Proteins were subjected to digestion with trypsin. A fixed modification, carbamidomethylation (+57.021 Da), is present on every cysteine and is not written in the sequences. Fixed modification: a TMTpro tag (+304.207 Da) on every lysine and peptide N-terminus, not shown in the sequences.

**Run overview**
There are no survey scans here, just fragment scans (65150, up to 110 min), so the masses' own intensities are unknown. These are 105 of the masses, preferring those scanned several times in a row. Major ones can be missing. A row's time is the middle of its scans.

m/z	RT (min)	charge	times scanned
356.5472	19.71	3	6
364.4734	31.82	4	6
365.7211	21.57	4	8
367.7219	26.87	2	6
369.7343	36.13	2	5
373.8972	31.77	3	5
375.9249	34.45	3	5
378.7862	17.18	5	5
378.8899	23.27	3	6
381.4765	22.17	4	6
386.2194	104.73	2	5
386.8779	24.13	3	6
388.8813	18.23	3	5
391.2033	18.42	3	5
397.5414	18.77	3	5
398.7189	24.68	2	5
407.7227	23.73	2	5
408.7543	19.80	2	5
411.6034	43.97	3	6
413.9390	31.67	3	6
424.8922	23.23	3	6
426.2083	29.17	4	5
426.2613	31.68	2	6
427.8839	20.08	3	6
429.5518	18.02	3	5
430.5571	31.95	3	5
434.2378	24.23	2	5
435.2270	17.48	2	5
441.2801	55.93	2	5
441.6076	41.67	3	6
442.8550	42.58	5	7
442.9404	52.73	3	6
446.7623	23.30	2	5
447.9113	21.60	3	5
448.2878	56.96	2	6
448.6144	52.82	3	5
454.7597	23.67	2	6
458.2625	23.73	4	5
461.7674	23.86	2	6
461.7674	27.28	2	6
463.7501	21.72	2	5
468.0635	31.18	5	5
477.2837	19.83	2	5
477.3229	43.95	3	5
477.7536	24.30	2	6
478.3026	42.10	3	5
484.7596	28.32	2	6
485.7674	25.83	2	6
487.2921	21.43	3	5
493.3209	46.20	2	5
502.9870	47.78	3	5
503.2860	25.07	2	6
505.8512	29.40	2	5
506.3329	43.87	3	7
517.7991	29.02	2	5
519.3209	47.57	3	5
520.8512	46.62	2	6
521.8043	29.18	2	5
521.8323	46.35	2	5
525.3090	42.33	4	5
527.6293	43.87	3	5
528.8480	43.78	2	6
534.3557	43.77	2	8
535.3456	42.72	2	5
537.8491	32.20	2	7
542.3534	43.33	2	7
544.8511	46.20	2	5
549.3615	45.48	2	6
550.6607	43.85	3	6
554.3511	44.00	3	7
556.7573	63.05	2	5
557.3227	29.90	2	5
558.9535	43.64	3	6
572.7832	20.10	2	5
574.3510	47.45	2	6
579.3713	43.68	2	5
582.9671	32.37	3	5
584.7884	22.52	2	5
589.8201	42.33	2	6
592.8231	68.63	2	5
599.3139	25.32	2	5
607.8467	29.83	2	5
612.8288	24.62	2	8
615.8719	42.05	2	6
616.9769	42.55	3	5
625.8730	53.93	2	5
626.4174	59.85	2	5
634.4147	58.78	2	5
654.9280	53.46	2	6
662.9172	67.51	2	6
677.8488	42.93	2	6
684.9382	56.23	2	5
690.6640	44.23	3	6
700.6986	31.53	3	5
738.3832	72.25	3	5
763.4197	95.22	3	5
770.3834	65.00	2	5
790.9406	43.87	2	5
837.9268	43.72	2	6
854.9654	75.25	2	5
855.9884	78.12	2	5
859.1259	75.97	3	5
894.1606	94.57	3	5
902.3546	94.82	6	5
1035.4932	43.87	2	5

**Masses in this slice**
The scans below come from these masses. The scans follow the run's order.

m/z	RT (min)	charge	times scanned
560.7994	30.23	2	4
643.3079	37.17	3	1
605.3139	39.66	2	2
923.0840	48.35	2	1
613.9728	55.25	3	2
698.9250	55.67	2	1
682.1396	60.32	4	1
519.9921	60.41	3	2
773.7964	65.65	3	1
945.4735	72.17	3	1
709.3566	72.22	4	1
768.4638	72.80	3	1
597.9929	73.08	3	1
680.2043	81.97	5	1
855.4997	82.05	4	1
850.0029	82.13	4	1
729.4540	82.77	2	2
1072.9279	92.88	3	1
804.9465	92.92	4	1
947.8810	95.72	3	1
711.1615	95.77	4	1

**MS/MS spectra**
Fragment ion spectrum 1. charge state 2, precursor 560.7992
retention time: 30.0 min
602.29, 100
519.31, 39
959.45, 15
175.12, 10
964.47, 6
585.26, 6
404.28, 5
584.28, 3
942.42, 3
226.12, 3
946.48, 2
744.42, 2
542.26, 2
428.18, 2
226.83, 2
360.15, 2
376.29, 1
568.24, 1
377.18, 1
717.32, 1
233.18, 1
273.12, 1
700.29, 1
Potential peptides:
* VDPQSDR, likely
Assignments: y1 (175.12); y3 (377.18); y5 (602.29); y6 (717.32); b1 (404.28); b2 (519.31); b4 (744.42); b6 (946.48); y2-NH3 (273.12); y3-NH3 (360.15); y5-H2O (584.28); y5-NH3 (585.26); y6-NH3 (700.29); a1 (376.29); int PQ (226.12); int DPQS (428.18)

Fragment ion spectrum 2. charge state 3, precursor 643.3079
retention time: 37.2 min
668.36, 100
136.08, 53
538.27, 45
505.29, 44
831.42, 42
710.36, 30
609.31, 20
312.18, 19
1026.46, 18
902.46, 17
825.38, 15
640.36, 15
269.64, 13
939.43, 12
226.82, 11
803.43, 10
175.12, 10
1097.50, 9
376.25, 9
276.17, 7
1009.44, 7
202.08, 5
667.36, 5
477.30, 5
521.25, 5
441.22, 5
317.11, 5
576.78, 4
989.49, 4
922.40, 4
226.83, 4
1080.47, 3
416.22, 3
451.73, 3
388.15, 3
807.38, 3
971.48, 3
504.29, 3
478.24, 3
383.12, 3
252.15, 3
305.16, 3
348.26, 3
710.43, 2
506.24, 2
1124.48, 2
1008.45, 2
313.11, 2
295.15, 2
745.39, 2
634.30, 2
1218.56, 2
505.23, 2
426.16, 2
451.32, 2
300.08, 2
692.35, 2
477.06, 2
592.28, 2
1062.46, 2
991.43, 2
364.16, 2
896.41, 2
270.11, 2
Potential peptides:
* AEYYASNDTAPEHR, near certain
Assignments: y1 (175.12); y2 (312.18); y3 (441.22); y4 (538.27); y4^2 (269.64); y5 (609.31); y5^2 (305.16); y6 (710.36); y7 (825.38); y8 (939.43); y9 (1026.46); y10 (1097.50); b1 (376.25); b2 (505.29); b3 (668.36); b4 (831.42); b5 (902.46); b6 (989.49); b8 (1218.56); y2-NH3 (295.15); y4-NH3 (521.25); y5-NH3 (592.28); y6-H2O (692.35); y7-H2O (807.38); y8-NH3 (922.40); y9-H2O (1008.45); y9-NH3 (1009.44); y10-NH3 (1080.47); b6-H2O (971.48); a1 (348.26); a2 (477.30); a3 (640.36); a4 (803.43); int SN (202.08); int SND (317.11); int PEH (364.16); int ASND (388.15); immonium Y (136.08)

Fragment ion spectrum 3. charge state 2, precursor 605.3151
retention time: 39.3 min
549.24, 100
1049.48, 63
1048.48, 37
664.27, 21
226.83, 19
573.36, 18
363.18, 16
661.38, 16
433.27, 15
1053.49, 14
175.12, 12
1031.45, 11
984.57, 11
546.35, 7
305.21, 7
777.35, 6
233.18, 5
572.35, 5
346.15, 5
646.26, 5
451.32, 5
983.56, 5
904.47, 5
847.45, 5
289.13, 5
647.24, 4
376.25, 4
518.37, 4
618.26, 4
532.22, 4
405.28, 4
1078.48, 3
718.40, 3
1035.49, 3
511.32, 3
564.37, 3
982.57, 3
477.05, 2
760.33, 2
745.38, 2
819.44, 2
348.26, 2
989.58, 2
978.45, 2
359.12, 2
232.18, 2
Potential peptides:
* QLN[+0.9840]GEGMR, near certain
Assignments: y1 (175.12); y3 (363.18); y5 (549.24); y6 (664.27); y7 (777.35); b1 (433.27); b2 (546.35); b3 (661.38); b4 (718.40); b5 (847.45); b6 (904.47); y2-NH3 (289.13); y3-NH3 (346.15); y5-NH3 (532.22); y6-H2O (646.26); y6-NH3 (647.24); y7-NH3 (760.33); a1 (405.28); a2 (518.37); int N[+0.9840]GEG (359.12); tag ion (305.21)

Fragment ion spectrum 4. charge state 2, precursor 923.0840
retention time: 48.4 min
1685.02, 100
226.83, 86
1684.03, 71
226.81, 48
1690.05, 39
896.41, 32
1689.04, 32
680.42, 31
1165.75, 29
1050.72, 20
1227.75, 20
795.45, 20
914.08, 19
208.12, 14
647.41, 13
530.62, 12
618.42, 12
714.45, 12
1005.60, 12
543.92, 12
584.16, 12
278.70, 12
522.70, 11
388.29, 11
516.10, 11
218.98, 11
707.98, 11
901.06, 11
Potential peptides:
* TVLKDQTK, very likely
Assignments: y3 (680.42); y4 (795.45); y5 (1227.75); b3 (618.42); b4 (1050.72); b5 (1165.75); b6^2 (647.41); p-H2O^2 (914.08)

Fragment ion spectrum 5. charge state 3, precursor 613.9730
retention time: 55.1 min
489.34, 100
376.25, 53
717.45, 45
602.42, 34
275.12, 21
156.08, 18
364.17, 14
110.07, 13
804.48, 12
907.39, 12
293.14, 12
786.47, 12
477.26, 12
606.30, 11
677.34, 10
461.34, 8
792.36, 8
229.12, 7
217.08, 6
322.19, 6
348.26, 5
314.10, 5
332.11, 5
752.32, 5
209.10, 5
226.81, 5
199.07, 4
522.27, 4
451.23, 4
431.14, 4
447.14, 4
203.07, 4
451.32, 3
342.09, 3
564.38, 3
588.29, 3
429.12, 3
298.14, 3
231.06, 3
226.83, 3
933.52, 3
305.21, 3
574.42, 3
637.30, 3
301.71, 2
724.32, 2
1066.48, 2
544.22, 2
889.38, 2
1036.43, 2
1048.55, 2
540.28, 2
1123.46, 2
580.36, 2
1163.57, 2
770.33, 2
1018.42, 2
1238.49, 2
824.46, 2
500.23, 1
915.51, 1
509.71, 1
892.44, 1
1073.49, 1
Potential peptides:
* AILDSEDDAELAHH, near certain
Assignments: y1 (156.08); y2 (293.14); y3 (364.17); y4 (477.26); y5 (606.30); y6 (677.34); y7 (792.36); y8 (907.39); y9 (1036.43); y10 (1123.46); y11 (1238.49); b1 (376.25); b2 (489.34); b3 (602.42); b4 (717.45); b5 (804.48); b6 (933.52); b7 (1048.55); b8 (1163.57); y2-H2O (275.12); y5-H2O (588.29); y8-H2O (889.38); y9-H2O (1018.42); y9-H2O^2 (509.71); b5-H2O (786.47); b6-H2O (915.51); a1 (348.26); a2 (461.34); a3 (574.42); int SE-H2O (199.07); int DS (203.07); int AH (209.10); int SE (217.08); int LD (229.12); int DD (231.06); int DSE-H2O (314.10); int LAH (322.19); int DSE (332.11); int EDDA (431.14); int DSED (447.14); int ELAH (451.23); immonium H (110.07); tag ion (305.21)

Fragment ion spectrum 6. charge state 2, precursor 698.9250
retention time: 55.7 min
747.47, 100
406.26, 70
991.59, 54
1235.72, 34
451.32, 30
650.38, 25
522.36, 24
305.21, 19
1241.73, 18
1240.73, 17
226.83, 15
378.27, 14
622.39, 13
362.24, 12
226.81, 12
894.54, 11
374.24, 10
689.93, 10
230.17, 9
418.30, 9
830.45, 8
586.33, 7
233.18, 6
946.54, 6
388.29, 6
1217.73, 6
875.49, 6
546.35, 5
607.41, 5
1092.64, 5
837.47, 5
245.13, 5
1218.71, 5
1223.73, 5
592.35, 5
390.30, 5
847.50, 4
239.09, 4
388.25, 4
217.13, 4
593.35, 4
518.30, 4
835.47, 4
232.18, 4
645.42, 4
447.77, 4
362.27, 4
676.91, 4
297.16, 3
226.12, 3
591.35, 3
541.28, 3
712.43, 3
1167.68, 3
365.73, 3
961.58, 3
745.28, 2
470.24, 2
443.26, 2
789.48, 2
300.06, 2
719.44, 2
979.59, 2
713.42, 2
Potential peptides:
* TPFPQAK, very likely
Assignments: y1 (451.32); y2 (522.36); y4 (747.47); y4^2 (374.24); y5 (894.54); y5^2 (447.77); y6 (991.59); b1 (406.26); b3 (650.38); b5 (875.49); b6 (946.54); y4-NH3^2 (365.73); a1 (378.27); a3 (622.39); a5 (847.50); int PF-CO (217.13); int PQ (226.12); int PF (245.13); int PQA (297.16); int PFPQ (470.24); int PFPQA (541.28); tag ion (305.21)

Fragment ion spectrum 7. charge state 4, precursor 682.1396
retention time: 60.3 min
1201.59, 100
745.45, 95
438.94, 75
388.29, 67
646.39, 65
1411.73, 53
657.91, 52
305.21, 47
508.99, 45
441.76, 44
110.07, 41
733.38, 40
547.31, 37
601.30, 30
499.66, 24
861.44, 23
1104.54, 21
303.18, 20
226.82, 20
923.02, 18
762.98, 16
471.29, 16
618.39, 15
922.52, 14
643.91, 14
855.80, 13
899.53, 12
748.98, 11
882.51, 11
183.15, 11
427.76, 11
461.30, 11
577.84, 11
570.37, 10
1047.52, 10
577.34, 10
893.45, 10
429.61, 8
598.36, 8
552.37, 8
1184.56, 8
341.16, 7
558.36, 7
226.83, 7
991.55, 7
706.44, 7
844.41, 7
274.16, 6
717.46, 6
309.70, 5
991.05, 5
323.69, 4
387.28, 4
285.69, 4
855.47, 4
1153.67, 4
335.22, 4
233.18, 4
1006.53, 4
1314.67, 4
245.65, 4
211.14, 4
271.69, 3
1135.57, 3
Potential peptides:
* GQGVVHKPIPGWQSTLEQR, near certain
Assignments: y2 (303.18); y6 (733.38); y7 (861.44); y8 (1047.52); y9 (1104.54); y10 (1201.59); y10^2 (601.30); y11 (1314.67); y12 (1411.73); y13^2 (922.52); y14^2 (991.05); b3 (547.31); b4 (646.39); b5 (745.45); b6 (882.51); b6^2 (441.76); b7^2 (657.91); b7^3 (438.94); b8^2 (706.44); b8^3 (471.29); b9^2 (762.98); b9^3 (508.99); y7-NH3 (844.41); y10-NH3 (1184.56); a4 (618.39); a5 (717.46); int PI-CO (183.15); int PI (211.14); int PGW (341.16); int HK (570.37); immonium H (110.07); tag ion (305.21); y13^2+i (923.02); y14^2+i (991.55)

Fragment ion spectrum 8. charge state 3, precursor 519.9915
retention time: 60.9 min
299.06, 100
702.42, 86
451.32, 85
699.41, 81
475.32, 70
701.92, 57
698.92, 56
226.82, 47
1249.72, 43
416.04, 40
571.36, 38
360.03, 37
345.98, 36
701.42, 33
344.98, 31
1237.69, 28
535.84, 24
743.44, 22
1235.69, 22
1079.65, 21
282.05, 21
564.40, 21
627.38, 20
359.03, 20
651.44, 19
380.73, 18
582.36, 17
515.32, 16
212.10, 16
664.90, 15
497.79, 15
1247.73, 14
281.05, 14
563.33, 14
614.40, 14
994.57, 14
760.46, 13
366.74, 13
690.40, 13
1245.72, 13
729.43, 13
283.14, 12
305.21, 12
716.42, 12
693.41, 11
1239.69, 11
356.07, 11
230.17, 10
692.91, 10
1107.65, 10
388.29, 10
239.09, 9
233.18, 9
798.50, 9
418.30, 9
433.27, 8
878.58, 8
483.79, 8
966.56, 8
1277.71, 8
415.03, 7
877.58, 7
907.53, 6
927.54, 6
Potential peptides:
* RAVEFSLK, near certain
Assignments: y1 (451.32); y2 (564.40); y3 (651.44); y4 (798.50); y5 (927.54); b4 (760.46); b4^2 (380.73); b5 (907.53); b6 (994.57); b6^2 (497.79); b7 (1107.65); b2-NH3 (515.32); b3-NH3 (614.40); b4-NH3 (743.44); a6 (966.56); a7 (1079.65); tag ion (305.21)

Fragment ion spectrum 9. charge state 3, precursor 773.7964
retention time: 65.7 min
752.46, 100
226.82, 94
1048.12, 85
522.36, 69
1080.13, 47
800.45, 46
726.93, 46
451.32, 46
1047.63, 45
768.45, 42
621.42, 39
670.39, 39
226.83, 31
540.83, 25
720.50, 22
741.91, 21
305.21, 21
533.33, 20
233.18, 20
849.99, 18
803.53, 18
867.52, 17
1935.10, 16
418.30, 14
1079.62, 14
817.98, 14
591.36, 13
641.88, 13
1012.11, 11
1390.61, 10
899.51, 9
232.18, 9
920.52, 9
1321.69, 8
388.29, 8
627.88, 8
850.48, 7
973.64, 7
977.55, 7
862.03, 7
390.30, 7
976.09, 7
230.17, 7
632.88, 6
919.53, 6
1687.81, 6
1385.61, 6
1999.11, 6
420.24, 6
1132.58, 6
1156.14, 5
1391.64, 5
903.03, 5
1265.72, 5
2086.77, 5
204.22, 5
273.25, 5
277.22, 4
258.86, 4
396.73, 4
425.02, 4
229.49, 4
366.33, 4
Potential peptides:
* LDKDTTGLM[+15.9949]VVAK, near certain
Assignments: y1 (451.32); y2 (522.36); y3 (621.42); y4 (720.50); y5 (867.52); b1 (418.30); b2 (533.33); b4^2 (540.83); b5^2 (591.36); b6^2 (641.88); b7^2 (670.39); b8^2 (726.93); b9^2 (800.45); b10^2 (849.99); b11^2 (899.51); y5-CH4SO (803.53); y7-CH4SO (973.64); b6-NH3 (1265.72); b6-H2O^2 (632.88); a1 (390.30); p-CH4SO^3 (752.46); tag ion (305.21)

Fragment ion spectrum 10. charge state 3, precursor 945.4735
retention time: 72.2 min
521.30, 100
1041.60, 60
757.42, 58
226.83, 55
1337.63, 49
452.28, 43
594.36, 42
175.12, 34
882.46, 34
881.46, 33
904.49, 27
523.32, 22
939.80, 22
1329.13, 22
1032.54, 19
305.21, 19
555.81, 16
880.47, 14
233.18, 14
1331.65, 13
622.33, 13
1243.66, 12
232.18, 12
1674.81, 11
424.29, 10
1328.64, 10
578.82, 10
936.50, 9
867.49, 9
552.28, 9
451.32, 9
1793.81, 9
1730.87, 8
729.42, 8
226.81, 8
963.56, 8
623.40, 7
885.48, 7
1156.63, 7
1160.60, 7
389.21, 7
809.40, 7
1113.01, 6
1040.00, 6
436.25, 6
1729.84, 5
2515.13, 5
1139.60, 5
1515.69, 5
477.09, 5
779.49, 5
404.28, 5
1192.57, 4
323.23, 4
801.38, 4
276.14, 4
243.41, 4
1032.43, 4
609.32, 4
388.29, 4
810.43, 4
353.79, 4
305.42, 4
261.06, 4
Potential peptides:
* FAAYFQQGNMESN[+0.9840]GKYVDR, near certain
Assignments: y1 (175.12); y3 (389.21); y4 (552.28); y6 (1041.60); y6^2 (521.30); y7 (1156.63); y7^2 (578.82); y8 (1243.66); y8^2 (622.33); y11^2 (809.40); y12 (1674.81); b1 (452.28); b2 (523.32); b3 (594.36); b4 (757.42); b5 (904.49); b6 (1032.54); b7 (1160.60); b13 (1793.81); y7-NH3 (1139.60); a1 (424.29); a4 (729.42); p-NH3^3 (939.80); int FQ (276.14); tag ion (305.21)

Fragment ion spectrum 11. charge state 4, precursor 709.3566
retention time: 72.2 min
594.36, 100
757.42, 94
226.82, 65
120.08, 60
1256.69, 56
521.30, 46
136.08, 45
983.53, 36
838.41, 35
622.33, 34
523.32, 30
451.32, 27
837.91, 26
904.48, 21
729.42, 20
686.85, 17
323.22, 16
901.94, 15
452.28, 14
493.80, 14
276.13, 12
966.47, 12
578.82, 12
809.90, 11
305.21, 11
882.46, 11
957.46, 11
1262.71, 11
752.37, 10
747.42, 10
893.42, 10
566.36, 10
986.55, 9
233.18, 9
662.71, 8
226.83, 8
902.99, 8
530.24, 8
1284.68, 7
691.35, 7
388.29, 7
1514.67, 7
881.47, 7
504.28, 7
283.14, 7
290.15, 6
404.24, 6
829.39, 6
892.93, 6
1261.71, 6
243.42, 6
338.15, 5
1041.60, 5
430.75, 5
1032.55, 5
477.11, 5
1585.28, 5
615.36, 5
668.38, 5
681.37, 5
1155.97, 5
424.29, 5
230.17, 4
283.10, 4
Same neutral mass as scan 10, in a different charge state and at about the same time. Shared peaks include scan 10's b3, b4, b5, b6, y6, y6^2, y7^2 and y8^2.
Potential peptides:
* FAAYFQQGNMESN[+0.9840]GKYVDR, near certain
Assignments: y2 (290.15); y6 (1041.60); y6^2 (521.30); y7^2 (578.82); y8^2 (622.33); y9^2 (686.85); y10^2 (752.37); y12^2 (837.91); y13^2 (901.94); b1 (452.28); b2 (523.32); b3 (594.36); b4 (757.42); b5 (904.48); b6 (1032.55); y12-NH3^2 (829.39); y13-H2O^2 (892.93); y13-NH3^2 (893.42); y14-NH3^2 (957.46); a1 (424.29); a3 (566.36); a4 (729.42); int FQ (276.13); immonium F (120.08); immonium Y (136.08); tag ion (305.21); y12^2+i (838.41)

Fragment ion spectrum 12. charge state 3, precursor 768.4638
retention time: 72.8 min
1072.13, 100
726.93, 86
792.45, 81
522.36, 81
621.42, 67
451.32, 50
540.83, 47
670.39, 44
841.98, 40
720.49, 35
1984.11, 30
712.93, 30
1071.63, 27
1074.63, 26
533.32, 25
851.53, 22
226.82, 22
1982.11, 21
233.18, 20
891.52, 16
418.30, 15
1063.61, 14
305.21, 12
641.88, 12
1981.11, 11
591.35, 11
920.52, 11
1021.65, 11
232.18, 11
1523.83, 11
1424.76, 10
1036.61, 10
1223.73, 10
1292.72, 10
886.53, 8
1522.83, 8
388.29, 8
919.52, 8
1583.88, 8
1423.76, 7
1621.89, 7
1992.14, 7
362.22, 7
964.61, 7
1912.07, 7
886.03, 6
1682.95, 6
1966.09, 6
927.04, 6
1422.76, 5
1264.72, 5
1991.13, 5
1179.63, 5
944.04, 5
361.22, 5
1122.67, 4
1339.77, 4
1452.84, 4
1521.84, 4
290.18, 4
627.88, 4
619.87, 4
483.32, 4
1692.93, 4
Against scan 9, this peptide measures about 16.00 Da lighter. Recurring here: scan 9's b5^2, b6^2, b7^2, b8^2, y1, y2, y3 and y4. Moved by the same mass, divided by the ion's charge: scan 9's b9^2 to 792.45, b10^2 to 841.98, b11^2 to 891.52, y5 to 851.53.
Potential peptides:
* LDKDTTGLMVVAK, near certain
Assignments: y1 (451.32); y2 (522.36); y3 (621.42); y4 (720.49); y5 (851.53); y6 (964.61); y9 (1223.73); y11^2 (886.03); b1 (418.30); b2 (533.32); b3^2 (483.32); b4^2 (540.83); b5^2 (591.35); b6^2 (641.88); b7 (1339.77); b7^2 (670.39); b8^2 (726.93); b9 (1583.88); b9^2 (792.45); b10 (1682.95); b10^2 (841.98); b11^2 (891.52); b12^2 (927.04); tag ion (305.21); y11^2+i (886.53)

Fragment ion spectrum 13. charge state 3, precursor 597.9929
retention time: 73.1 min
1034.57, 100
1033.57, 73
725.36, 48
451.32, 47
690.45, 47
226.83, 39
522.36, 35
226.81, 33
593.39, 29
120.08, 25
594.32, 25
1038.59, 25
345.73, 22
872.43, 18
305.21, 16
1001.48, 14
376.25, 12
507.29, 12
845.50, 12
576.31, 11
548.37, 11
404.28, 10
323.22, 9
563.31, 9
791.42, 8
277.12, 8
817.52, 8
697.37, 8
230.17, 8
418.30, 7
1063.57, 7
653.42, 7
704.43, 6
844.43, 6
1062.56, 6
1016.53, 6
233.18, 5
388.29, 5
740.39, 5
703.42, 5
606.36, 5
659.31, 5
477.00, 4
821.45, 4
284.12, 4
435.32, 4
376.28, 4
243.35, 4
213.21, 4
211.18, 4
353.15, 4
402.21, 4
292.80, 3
Potential peptides:
* AMSMFETPAAK, near certain
Assignments: y1 (451.32); y2 (522.36); y3 (593.39); y4 (690.45); y4^2 (345.73); b1 (376.25); b2 (507.29); b3 (594.32); b4 (725.36); b5 (872.43); b6 (1001.48); b3-H2O (576.31); a4 (697.37); int FE (277.12); immonium F (120.08); tag ion (305.21)

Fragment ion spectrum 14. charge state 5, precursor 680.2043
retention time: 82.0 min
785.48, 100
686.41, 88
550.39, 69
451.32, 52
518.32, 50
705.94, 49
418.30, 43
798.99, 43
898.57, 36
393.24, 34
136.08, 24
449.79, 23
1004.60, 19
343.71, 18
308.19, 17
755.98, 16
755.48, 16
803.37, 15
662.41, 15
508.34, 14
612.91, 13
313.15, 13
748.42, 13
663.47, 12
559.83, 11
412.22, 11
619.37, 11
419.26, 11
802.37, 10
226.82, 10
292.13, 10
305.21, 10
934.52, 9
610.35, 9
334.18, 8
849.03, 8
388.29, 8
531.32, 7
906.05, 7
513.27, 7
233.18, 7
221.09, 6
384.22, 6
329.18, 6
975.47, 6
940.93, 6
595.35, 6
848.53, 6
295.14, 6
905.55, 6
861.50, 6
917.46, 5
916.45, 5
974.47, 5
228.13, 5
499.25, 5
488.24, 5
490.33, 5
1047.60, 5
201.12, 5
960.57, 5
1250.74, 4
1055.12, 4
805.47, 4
Potential peptides:
* NVPAVIYGAVTPTNVSVGEKEIVK, near certain
Assignments: y1 (451.32); y2 (550.39); y3 (663.47); y5^2 (612.91); y7^2 (705.94); y8^2 (755.48); y9^2 (798.99); y10^2 (848.53); y11^2 (905.55); y13^2 (1004.60); y14^2 (1055.12); y22^3 (960.57); b1 (419.26); b2 (518.32); b4 (686.41); b5 (785.48); b6 (898.57); a2 (490.33); int VT (201.12); int YG (221.09); int GAV (228.13); int YGA (292.13); int PTN-H2O (295.14); int PTN (313.15); int GAVT (329.18); int IYG (334.18); int PTNV (412.22); int PTNVS (499.25); int GEK (619.37); int GEKE (748.42); immonium Y (136.08); tag ion (305.21); y8^2+i (755.98); y10^2+i (849.03); y11^2+i (906.05)

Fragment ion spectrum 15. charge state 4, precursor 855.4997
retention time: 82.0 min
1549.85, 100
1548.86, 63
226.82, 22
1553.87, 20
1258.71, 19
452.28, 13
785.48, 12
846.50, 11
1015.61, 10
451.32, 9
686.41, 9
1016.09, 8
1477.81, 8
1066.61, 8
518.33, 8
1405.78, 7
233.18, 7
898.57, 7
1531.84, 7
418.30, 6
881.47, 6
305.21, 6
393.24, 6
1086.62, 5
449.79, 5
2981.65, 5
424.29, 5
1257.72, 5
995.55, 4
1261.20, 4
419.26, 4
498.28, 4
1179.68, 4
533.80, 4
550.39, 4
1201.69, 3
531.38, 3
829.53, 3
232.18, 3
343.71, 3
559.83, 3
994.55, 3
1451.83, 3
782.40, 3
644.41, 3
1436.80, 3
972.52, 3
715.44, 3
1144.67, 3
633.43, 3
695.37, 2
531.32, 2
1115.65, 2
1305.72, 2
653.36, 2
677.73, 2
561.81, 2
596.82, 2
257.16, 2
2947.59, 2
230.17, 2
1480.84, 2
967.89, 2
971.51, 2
Potential peptides:
* NVPAVIYGAVTPTNVSVGEKEIVK plus a sodium ion in place of a proton (+21.982 Da), site not determined, toss-up
Assignments: y1 (451.32); y2 (550.39); y15^2 (1115.65); y17^2 (1179.68); y18^2 (1261.20); y22^3 (967.89); b1 (419.26); b2 (518.33); b4 (686.41); b5 (785.48); b6 (898.57); b20-NH3^2 (1305.72); tag ion (305.21)

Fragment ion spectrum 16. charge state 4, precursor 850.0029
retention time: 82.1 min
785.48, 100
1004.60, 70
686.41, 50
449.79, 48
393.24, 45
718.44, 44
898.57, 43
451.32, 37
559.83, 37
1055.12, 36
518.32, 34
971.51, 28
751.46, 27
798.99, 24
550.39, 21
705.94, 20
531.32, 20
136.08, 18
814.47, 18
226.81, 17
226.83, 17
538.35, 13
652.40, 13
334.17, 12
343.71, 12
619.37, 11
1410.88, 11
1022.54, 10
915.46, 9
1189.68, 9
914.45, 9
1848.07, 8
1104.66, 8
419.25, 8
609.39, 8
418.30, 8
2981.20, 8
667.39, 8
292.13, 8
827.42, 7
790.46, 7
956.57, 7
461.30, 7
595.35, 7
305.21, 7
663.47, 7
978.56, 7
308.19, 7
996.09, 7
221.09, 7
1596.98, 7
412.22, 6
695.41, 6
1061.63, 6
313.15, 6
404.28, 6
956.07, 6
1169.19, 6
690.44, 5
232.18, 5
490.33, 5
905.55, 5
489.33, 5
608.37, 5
The same neutral mass as scan 14, in a different charge state and at about the same time. Recurring here: that scan's y1, y2, y3, y7^2, y9^2, y11^2, y13^2 and y14^2.
Potential peptides:
* NVPAVIYGAVTPTNVSVGEKEIVK, near certain
Assignments: y1 (451.32); y2 (550.39); y3 (663.47); y7 (1410.88); y7^2 (705.94); y9 (1596.98); y9^2 (798.99); y11^2 (905.55); y12^2 (956.07); y13^2 (1004.60); y14^2 (1055.12); y15^2 (1104.66); b1 (419.25); b2 (518.32); b4 (686.41); b5 (785.48); b6 (898.57); b7 (1061.63); b9 (1189.68); y13-NH3^2 (996.09); a2 (490.33); int YG (221.09); int YGA (292.13); int PTN (313.15); int IYG (334.17); int PTNV (412.22); int GEK (619.37); int VGEK (718.44); immonium Y (136.08); tag ion (305.21); y12^2+i (956.57)

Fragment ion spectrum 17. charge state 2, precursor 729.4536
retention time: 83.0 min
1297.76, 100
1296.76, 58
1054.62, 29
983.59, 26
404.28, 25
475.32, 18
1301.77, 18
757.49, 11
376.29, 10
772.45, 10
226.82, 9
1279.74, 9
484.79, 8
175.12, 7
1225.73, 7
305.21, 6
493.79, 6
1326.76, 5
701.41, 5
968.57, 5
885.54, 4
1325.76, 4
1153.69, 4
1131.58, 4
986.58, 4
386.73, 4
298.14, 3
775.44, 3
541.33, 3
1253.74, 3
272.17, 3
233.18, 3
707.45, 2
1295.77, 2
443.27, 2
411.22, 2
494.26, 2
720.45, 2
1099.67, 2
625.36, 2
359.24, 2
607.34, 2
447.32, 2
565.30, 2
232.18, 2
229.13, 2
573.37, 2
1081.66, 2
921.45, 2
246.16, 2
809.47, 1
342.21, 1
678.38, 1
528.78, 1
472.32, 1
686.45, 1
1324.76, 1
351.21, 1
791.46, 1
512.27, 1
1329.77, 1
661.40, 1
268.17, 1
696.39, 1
Potential peptides:
* VAPEALTLLAR, near certain
Assignments: y1 (175.12); y2 (246.16); y3 (359.24); y4 (472.32); y5 (573.37); y6 (686.45); y7 (757.49); y9 (983.59); y10 (1054.62); b1 (404.28); b2 (475.32); b4 (701.41); b5 (772.45); b6 (885.54); b7 (986.58); b8 (1099.67); y2-NH3 (229.13); y3-NH3 (342.21); b7-H2O (968.57); b8-H2O (1081.66); a1 (376.29); a2 (447.32); p-H2O^2 (720.45); int APE (298.14); int PEAL (411.22); int PEALT (512.27); int PEALTL (625.36); tag ion (305.21)
Apparently also in the isolation window: GIWNHGSPLFMEIEPR, 3+, precursor 729.72. Ions: y2 (272.17); b3 (661.40); b4 (775.44); y7 (921.45); y9 (1131.58)

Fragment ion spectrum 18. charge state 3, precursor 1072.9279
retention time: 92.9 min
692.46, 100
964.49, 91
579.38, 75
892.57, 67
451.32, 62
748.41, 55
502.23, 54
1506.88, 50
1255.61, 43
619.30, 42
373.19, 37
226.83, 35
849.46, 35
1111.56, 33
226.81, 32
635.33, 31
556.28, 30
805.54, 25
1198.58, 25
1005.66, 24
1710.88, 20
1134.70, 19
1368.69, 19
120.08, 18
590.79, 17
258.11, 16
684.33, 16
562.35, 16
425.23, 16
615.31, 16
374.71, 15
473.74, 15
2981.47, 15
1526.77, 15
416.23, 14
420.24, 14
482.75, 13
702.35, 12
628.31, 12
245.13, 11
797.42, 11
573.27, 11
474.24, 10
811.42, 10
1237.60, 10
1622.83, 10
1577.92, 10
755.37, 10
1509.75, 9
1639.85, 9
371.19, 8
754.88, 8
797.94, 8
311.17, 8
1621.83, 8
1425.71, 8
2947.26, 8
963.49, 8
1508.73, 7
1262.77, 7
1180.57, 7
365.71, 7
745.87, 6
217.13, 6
Potential peptides:
* DNTLTDFSGLGTLAPFQEISIIQK, near certain
Assignments: y1 (451.32); y2 (579.38); y3 (692.46); y4 (805.54); y5 (892.57); y6 (1005.66); y7 (1134.70); y8 (1262.77); y10 (1506.88); y11 (1577.92); b1 (420.24); b3 (635.33); b4 (748.41); b5 (849.46); b6 (964.49); b7 (1111.56); b8 (1198.58); b9 (1255.61); b10 (1368.69); b11 (1425.71); b12 (1526.77); b13 (1639.85); b14 (1710.88); y2-NH3 (562.35); b8-H2O (1180.57); b9-H2O (1237.60); b13-H2O (1621.83); b13-NH3 (1622.83); int PF-CO (217.13); int PF (245.13); int QE (258.11); int QEI (371.19); int PFQ (373.19); int PFQE (502.23); int PFQEI (615.31); int PFQEIS (702.35); immonium F (120.08)

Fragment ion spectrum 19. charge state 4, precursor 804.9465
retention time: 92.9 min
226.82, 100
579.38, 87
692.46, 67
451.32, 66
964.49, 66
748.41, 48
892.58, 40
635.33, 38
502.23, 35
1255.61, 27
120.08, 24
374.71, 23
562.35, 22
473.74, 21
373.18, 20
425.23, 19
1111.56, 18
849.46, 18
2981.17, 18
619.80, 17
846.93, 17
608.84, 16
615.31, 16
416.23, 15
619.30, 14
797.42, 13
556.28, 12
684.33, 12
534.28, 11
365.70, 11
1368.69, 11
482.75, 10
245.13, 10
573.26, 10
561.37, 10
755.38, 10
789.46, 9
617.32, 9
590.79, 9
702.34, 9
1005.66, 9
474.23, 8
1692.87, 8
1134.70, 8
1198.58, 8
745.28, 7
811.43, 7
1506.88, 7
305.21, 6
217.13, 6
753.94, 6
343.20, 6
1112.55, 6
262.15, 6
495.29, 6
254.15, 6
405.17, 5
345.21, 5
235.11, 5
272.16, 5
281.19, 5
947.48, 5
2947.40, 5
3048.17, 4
The same neutral mass as scan 18, at another charge and at about the same time. The peaks in common include scan 18's b10, y1, y2, y3, y5, y6, y7 and y10.
Potential peptides:
* DNTLTDFSGLGTLAPFQEISIIQK, near certain
Assignments: y1 (451.32); y2 (579.38); y3 (692.46); y5 (892.58); y6 (1005.66); y7 (1134.70); y10 (1506.88); y10^2 (753.94); y11^2 (789.46); b2 (534.28); b3 (635.33); b4 (748.41); b5 (849.46); b6 (964.49); b7 (1111.56); b8 (1198.58); b9 (1255.61); b10 (1368.69); y2-H2O (561.37); y2-NH3 (562.35); b3-H2O (617.32); b14-H2O (1692.87); int PF-CO (217.13); int FS (235.11); int PF (245.13); int LGT-H2O (254.15); int LGT (272.16); int GTLA (343.20); int PFQ (373.18); int FQE (405.17); int PFQE (502.23); int PFQEI (615.31); int PFQEIS (702.34); immonium F (120.08); tag ion (305.21)

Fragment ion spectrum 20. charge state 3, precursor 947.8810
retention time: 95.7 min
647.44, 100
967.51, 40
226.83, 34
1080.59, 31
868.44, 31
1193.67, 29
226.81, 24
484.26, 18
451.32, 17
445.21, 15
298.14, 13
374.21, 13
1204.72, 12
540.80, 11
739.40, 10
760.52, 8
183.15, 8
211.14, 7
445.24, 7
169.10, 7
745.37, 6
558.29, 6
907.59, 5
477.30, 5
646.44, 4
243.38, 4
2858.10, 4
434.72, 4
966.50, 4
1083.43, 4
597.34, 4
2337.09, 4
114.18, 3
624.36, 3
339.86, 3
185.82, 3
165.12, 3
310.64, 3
Potential peptides:
* ATFDEVILPIYAPAEFIPVK, near certain
Assignments: y1 (451.32); y3 (647.44); y4 (760.52); y5 (907.59); y8 (1204.72); b2 (477.30); b3 (624.36); b4 (739.40); b5 (868.44); b6 (967.51); b7 (1080.59); b8 (1193.67); int AP (169.10); int LP-CO (183.15); int LP (211.14); int PAE (298.14); int PIY (374.21); int PAEF (445.21); int PIYA (445.24); int PAEFI (558.29)

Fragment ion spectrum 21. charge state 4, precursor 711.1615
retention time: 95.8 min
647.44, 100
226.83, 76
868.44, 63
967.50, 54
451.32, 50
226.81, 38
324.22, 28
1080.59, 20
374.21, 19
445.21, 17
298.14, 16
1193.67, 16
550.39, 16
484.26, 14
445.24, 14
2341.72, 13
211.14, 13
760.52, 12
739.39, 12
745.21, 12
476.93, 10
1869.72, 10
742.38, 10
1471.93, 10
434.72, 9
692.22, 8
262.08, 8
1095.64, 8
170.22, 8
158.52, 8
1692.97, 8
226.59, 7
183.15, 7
The same neutral mass as scan 20, at another charge and at about the same time. Shared peaks include that scan's b4, b5, b6, b7, b8, y1, y3 and y4.
Potential peptides:
* ATFDEVILPIYAPAEFIPVK, very likely
Assignments: y1 (451.32); y2 (550.39); y3 (647.44); y3^2 (324.22); y4 (760.52); b4 (739.39); b5 (868.44); b6 (967.50); b7 (1080.59); b8 (1193.67); int LP-CO (183.15); int LP (211.14); int PAE (298.14); int PIY (374.21); int PAEF (445.21); int PIYA (445.24)

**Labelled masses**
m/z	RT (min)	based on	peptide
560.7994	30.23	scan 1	VDPQSDR (uncertain)
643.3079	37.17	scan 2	AEYYASNDTAPEHR
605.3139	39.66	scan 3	QLN[+0.9840]GEGMR
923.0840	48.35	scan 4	TVLKDQTK
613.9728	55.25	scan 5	AILDSEDDAELAHH
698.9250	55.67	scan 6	TPFPQAK
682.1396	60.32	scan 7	GQGVVHKPIPGWQSTLEQR
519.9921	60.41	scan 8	RAVEFSLK
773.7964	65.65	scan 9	LDKDTTGLM[+15.9949]VVAK
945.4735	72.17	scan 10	FAAYFQQGNMESN[+0.9840]GKYVDR
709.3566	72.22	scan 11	FAAYFQQGNMESN[+0.9840]GKYVDR
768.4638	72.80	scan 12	LDKDTTGLMVVAK
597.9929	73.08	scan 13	AMSMFETPAAK
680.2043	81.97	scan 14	NVPAVIYGAVTPTNVSVGEKEIVK
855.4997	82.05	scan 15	NVPAVIYGAVTPTNVSVGEKEIVK plus a sodium ion in place of a proton (+21.982 Da), site not determined (only a guess)
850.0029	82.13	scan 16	NVPAVIYGAVTPTNVSVGEKEIVK
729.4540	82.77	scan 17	VAPEALTLLAR
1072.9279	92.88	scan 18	DNTLTDFSGLGTLAPFQEISIIQK
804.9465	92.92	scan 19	DNTLTDFSGLGTLAPFQEISIIQK
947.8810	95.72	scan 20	ATFDEVILPIYAPAEFIPVK
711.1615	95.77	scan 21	ATFDEVILPIYAPAEFIPVK